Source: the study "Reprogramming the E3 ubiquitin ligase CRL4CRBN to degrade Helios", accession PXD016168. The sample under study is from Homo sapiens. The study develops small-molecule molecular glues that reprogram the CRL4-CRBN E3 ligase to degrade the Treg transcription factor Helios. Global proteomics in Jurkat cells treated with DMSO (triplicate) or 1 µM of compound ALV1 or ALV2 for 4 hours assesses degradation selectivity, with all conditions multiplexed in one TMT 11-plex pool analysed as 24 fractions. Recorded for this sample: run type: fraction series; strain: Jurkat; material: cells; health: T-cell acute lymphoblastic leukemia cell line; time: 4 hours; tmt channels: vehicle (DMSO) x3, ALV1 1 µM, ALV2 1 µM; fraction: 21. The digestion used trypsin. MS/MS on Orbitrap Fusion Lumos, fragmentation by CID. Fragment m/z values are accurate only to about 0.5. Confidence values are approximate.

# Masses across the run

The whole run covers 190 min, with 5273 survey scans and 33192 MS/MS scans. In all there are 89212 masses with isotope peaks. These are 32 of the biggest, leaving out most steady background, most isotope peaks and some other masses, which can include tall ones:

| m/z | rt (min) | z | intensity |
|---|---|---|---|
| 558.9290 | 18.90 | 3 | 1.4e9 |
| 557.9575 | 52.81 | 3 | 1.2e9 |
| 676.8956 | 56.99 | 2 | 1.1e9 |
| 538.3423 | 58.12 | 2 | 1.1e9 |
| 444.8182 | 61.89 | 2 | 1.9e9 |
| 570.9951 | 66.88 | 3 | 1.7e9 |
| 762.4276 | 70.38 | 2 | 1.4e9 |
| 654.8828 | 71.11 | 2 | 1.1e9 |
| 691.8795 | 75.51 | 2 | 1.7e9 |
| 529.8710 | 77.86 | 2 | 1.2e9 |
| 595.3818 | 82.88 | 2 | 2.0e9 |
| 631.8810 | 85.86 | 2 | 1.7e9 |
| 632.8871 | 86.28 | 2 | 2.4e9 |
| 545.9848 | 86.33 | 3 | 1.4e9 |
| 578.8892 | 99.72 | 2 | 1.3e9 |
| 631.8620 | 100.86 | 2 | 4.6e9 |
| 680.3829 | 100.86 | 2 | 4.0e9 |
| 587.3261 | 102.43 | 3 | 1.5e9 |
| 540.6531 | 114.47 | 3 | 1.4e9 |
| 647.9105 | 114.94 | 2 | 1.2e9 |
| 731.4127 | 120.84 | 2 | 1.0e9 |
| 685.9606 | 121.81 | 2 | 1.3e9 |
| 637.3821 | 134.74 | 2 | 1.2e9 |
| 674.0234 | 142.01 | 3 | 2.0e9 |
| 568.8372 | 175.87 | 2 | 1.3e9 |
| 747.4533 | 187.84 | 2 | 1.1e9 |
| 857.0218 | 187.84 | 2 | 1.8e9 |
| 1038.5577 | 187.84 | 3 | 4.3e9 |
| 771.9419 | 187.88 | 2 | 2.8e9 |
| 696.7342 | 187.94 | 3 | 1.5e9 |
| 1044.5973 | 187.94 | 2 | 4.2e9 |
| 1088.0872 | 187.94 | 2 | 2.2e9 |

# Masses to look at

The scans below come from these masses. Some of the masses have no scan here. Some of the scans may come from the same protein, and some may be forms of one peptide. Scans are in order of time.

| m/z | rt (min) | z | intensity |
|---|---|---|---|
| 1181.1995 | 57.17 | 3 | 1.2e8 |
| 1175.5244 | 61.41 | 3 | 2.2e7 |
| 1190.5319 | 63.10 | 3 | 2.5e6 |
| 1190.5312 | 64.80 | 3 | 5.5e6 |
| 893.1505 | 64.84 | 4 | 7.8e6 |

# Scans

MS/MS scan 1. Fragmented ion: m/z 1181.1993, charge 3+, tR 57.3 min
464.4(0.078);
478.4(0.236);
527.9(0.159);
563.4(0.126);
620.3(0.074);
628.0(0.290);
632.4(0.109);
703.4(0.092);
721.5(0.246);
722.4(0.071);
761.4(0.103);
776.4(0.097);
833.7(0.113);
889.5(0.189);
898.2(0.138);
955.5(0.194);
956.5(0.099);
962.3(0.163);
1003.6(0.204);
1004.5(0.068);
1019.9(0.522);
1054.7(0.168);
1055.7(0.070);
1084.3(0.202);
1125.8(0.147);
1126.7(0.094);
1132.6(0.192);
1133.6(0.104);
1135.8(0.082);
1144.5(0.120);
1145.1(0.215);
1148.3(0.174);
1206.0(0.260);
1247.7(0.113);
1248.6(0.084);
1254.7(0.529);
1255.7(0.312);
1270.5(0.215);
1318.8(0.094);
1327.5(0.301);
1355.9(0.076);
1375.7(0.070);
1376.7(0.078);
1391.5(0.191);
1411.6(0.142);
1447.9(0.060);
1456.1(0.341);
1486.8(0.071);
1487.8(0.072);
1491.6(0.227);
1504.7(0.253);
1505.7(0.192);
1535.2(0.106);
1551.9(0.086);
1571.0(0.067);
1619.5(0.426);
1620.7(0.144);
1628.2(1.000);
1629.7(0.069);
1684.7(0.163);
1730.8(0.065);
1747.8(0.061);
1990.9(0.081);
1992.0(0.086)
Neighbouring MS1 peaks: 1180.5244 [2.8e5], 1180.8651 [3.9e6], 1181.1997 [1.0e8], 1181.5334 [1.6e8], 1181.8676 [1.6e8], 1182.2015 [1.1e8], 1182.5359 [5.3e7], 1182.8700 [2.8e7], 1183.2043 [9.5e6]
Peak labels:
- 632.4: y6
- 761.4: y7 +E
- 889.5: y9 +GA
- 1003.6: y10 +N
- 1132.6: y11 +E
- 1247.7: y12 +D
- 1375.7: y13 +Q
- 1504.7: y14 +E
- 1747.8: y16 +QD
- 1990.9: y18 +NE
- 1144.5: y21^2+ +PAE
- 1571.0: y29^2+
- 620.3: b4
- 721.5: b5 +T
- 955.5: b7 +PH
- 478.4: b7^2+
- 1054.7: b8 +V
- 527.9: b8^2+
- 1125.8: b9 +A
- 563.4: b9^2+
- 1254.7: b10 +E
- 628.0: b10^2+
- 1551.9: b13 +PAE
- 776.4: b13^2+
- 833.7: b14^2+ +N
- 898.2: b15^2+ +E
- 962.3: b16^2+ +Q
- 1019.9: b17^2+ +D
- 1084.3: b18^2+ +E
- 1148.3: b19^2+ +Q
- 1206.0: b20^2+ +D
- 1270.5: b21^2+ +E
- 1327.5: b22^2+ +N
- 1355.9: b23^2+ +G
- 1391.5: b24^2+ +A
- 1456.1: b25^2+ +E
- 1491.6: b26^2+ +A
- 1535.2: b27^2+ +S
- 1684.7: b30^2+ +ADL
- 1486.8: y14-H2O
- 1487.8: y14-NH3
- 1730.8: y16-NH3
- 703.4: b5-H2O
- 722.4: b5 iso1
- 956.5: b7 iso1
- 1004.5: y10 iso1
- 1055.7: b8 iso1
- 1126.7: b9 iso1
- 1133.6: y11 iso1
- 1248.6: y12 iso1
- 1255.7: b10 iso1
- 1505.7: y14 iso1
- 1992.0: y18 iso1
Possible sequences:
- (+229.16)-TAMSTPHVAEPAENEQDEQDENGAEASADLR, 0.99
Source protein: Moesin (MSN, P26038)

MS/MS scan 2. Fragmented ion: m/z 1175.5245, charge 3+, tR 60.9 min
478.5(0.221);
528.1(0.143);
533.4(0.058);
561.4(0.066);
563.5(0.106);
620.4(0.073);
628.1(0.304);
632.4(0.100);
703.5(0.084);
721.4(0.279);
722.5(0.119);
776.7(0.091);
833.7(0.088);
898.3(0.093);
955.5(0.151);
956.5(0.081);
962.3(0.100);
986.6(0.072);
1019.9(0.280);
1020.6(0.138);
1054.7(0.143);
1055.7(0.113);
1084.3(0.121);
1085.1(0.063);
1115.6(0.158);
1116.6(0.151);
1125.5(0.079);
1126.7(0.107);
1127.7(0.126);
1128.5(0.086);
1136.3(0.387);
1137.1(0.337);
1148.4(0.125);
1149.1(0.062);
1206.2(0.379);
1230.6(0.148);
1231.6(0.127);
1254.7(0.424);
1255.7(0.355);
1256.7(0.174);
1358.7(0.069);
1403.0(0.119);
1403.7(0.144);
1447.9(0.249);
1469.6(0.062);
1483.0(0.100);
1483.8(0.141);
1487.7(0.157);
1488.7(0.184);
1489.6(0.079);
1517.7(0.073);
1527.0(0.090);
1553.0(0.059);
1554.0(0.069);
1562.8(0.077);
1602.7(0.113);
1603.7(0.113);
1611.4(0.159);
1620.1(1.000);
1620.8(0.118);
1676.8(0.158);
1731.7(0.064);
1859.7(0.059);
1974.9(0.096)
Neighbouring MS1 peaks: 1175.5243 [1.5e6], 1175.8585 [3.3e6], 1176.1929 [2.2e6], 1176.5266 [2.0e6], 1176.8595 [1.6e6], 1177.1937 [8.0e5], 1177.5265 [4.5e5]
Against scan 1, the neutral mass is about 17.02 Da lighter. Shared peaks include scan 1's b13^2+, b14^2+, b15^2+, b16^2+, b17^2+, b18^2+, b19^2+ and y6. Moved by the same mass, divided by the ion's charge: that scan's b26^2+ to 1483.0, y10 to 986.6, y11 to 1115.6, y12 to 1230.6, y13 to 1358.7.
Peak labels:
- 561.4: y5
- 632.4: y6 +A
- 986.6: y10
- 1115.6: y11 +E
- 1230.6: y12 +D
- 1358.7: y13 +Q
- 1487.7: y14 +E
- 1602.7: y15 +D
- 1859.7: y17 +EQ
- 1136.3: y21^2+
- 1403.0: y26^2+
- 533.4: b3 +(+229.16)-TAM
- 620.4: b4 +S
- 721.4: b5 +T
- 955.5: b7 +PH
- 478.5: b7^2+
- 1054.7: b8 +V
- 528.1: b8^2+
- 1125.5: b9 +A
- 563.5: b9^2+
- 1254.7: b10 +E
- 628.1: b10^2+
- 776.7: b13^2+ +PAE
- 833.7: b14^2+ +N
- 898.3: b15^2+ +E
- 962.3: b16^2+ +Q
- 1019.9: b17^2+ +D
- 1084.3: b18^2+ +E
- 1148.4: b19^2+ +Q
- 1483.0: b26^2+
- 1469.6: y14-H2O
- 703.5: b5-H2O
- 722.5: b5 iso1
- 956.5: b7 iso1
- 1055.7: b8 iso1
- 1231.6: y12 iso1
- 1255.7: b10 iso1
- 1603.7: y15 iso1
Possible sequences:
- (+229.16)-TAMSTPHVAEPAENEQDEQDEN(-17.03)GAEASADLR, 0.70
- none of these, 0.30
Source protein: Moesin (MSN, P26038), if the peptide is right

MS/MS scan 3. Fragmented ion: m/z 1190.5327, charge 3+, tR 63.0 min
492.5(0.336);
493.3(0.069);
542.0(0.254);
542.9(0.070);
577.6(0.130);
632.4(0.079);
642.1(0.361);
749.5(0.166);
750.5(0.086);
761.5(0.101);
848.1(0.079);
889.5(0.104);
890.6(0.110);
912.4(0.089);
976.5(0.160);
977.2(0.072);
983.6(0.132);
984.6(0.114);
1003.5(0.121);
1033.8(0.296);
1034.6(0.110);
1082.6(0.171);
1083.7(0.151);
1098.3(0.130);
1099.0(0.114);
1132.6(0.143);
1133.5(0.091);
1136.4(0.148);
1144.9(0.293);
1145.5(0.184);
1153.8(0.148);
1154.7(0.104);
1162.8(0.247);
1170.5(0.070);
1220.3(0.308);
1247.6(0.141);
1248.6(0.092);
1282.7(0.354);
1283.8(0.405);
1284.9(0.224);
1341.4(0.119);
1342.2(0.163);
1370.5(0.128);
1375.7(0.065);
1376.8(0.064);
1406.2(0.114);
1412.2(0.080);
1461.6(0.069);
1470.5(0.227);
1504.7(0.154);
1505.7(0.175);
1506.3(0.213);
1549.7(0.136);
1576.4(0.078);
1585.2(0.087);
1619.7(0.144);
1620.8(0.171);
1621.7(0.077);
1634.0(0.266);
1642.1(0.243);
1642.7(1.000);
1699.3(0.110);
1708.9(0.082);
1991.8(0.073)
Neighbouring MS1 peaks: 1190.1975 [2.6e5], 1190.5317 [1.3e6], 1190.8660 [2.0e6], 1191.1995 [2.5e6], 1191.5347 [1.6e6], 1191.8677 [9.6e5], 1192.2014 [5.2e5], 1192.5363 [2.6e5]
Peak labels:
- 632.4: y6
- 761.5: y7 +E
- 889.5: y9 +GA
- 1003.5: y10 +N
- 1132.6: y11 +E
- 1247.6: y12 +D
- 1375.7: y13 +Q
- 1504.7: y14 +E
- 1619.7: y15 +D
- 1144.9: y21^2+
- 1461.6: y27^2+
- 749.5: b5
- 983.6: b7 +PH
- 492.5: b7^2+
- 1082.6: b8 +V
- 542.0: b8^2+
- 577.6: b9^2+ +A
- 1282.7: b10 +E
- 642.1: b10^2+
- 912.4: b15^2+
- 1033.8: b17^2+ +QD
- 1098.3: b18^2+ +E
- 1283.8: b21^2+ +QDE
- 1341.4: b22^2+ +N
- 1642.1: b29^2+
- 750.5: b5 iso1
- 1133.5: y11 iso1
- 1248.6: y12 iso1
- 1376.8: y13 iso1
Possible sequences:
- (+229.16)-TAMS(+27.99)TPHVAEPAENEQDEQDENGAEASADLR, 0.45
- (+229.16)-T(+27.99)AMSTPHVAEPAENEQDEQDENGAEASADLR, 0.30
- (+229.16)-TAMST(+27.99)PHVAEPAENEQDEQDENGAEASADLR, 0.10
- none of these, 0.15
Source protein: Moesin (MSN, P26038)

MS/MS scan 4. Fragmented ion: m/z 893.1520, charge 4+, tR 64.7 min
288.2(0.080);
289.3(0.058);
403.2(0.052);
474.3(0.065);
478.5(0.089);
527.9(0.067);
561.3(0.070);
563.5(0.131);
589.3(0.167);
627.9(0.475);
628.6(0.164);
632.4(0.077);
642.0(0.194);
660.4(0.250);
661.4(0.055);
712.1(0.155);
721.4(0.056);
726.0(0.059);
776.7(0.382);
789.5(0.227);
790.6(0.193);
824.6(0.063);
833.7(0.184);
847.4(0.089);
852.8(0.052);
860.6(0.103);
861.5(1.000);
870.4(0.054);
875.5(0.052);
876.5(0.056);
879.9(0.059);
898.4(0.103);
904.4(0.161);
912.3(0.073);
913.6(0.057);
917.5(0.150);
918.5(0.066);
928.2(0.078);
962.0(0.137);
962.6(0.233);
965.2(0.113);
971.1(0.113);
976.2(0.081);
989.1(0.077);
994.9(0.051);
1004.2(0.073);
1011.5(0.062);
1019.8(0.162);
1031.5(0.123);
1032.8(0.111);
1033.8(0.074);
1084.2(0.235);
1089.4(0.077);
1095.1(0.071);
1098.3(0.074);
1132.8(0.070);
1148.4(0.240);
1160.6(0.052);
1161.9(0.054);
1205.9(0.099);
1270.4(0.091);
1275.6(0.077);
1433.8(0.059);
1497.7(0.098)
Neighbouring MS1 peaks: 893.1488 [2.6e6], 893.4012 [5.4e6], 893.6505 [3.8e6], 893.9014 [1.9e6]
Against scan 1, the neutral mass is about 28.00 Da heavier. Recurring here: that scan's b14^2+, b15^2+, b16^2+, b17^2+, b18^2+, b19^2+, b20^2+ and b21^2+. Shifted by that mass: that scan's y6 to 660.4, y7 to 789.5, y9 to 917.5, y10 to 1031.5, y11 to 1160.6.
Peak labels:
- 288.2: y2 +LR
- 403.2: y3 +D
- 474.3: y4 +A
- 589.3: y5 +S(+27.99)
- 660.4: y6 +A
- 789.5: y7 +E
- 860.6: y8 +A
- 917.5: y9 +G
- 1031.5: y10 +N
- 1160.6: y11 +E
- 1275.6: y12 +D
- 824.6: y15^2+ +DEQ
- 721.4: b5
- 478.5: b7^2+ +PH
- 527.9: b8^2+ +V
- 563.5: b9^2+ +A
- 627.9: b10^2+ +E
- 712.1: b12^2+ +PA
- 776.7: b13^2+ +E
- 833.7: b14^2+ +N
- 898.4: b15^2+ +E
- 962.0: b16^2+ +Q
- 1019.8: b17^2+ +D
- 1084.2: b18^2+ +E
- 1148.4: b19^2+ +Q
- 1205.9: b20^2+ +D
- 1270.4: b21^2+ +E
- 661.4: y6 iso1
- 918.5: y9 iso1
Possible sequences:
- (+229.16)-TAMSTPHVAEPAENEQDEQDENGAEAS(+27.99)ADLR, 0.85
- none of these, 0.15
Source protein: Moesin (MSN, P26038)

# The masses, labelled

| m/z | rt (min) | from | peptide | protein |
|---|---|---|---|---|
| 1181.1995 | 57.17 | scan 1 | (+229.16)-TAMSTPHVAEPAENEQDEQDENGAEASADLR | MSN |
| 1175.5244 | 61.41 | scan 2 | (+229.16)-TAMSTPHVAEPAENEQDEQDEN(-17.03)GAEASADLR (uncertain) | MSN, if the peptide is right |
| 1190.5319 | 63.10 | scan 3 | (+229.16)-TAMS(+27.99)TPHVAEPAENEQDEQDENGAEASADLR (site uncertain) | MSN |
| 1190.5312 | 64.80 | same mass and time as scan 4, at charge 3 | (+229.16)-TAMSTPHVAEPAENEQDEQDENGAEAS(+27.99)ADLR | MSN |
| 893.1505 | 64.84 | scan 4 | (+229.16)-TAMSTPHVAEPAENEQDEQDENGAEAS(+27.99)ADLR | MSN |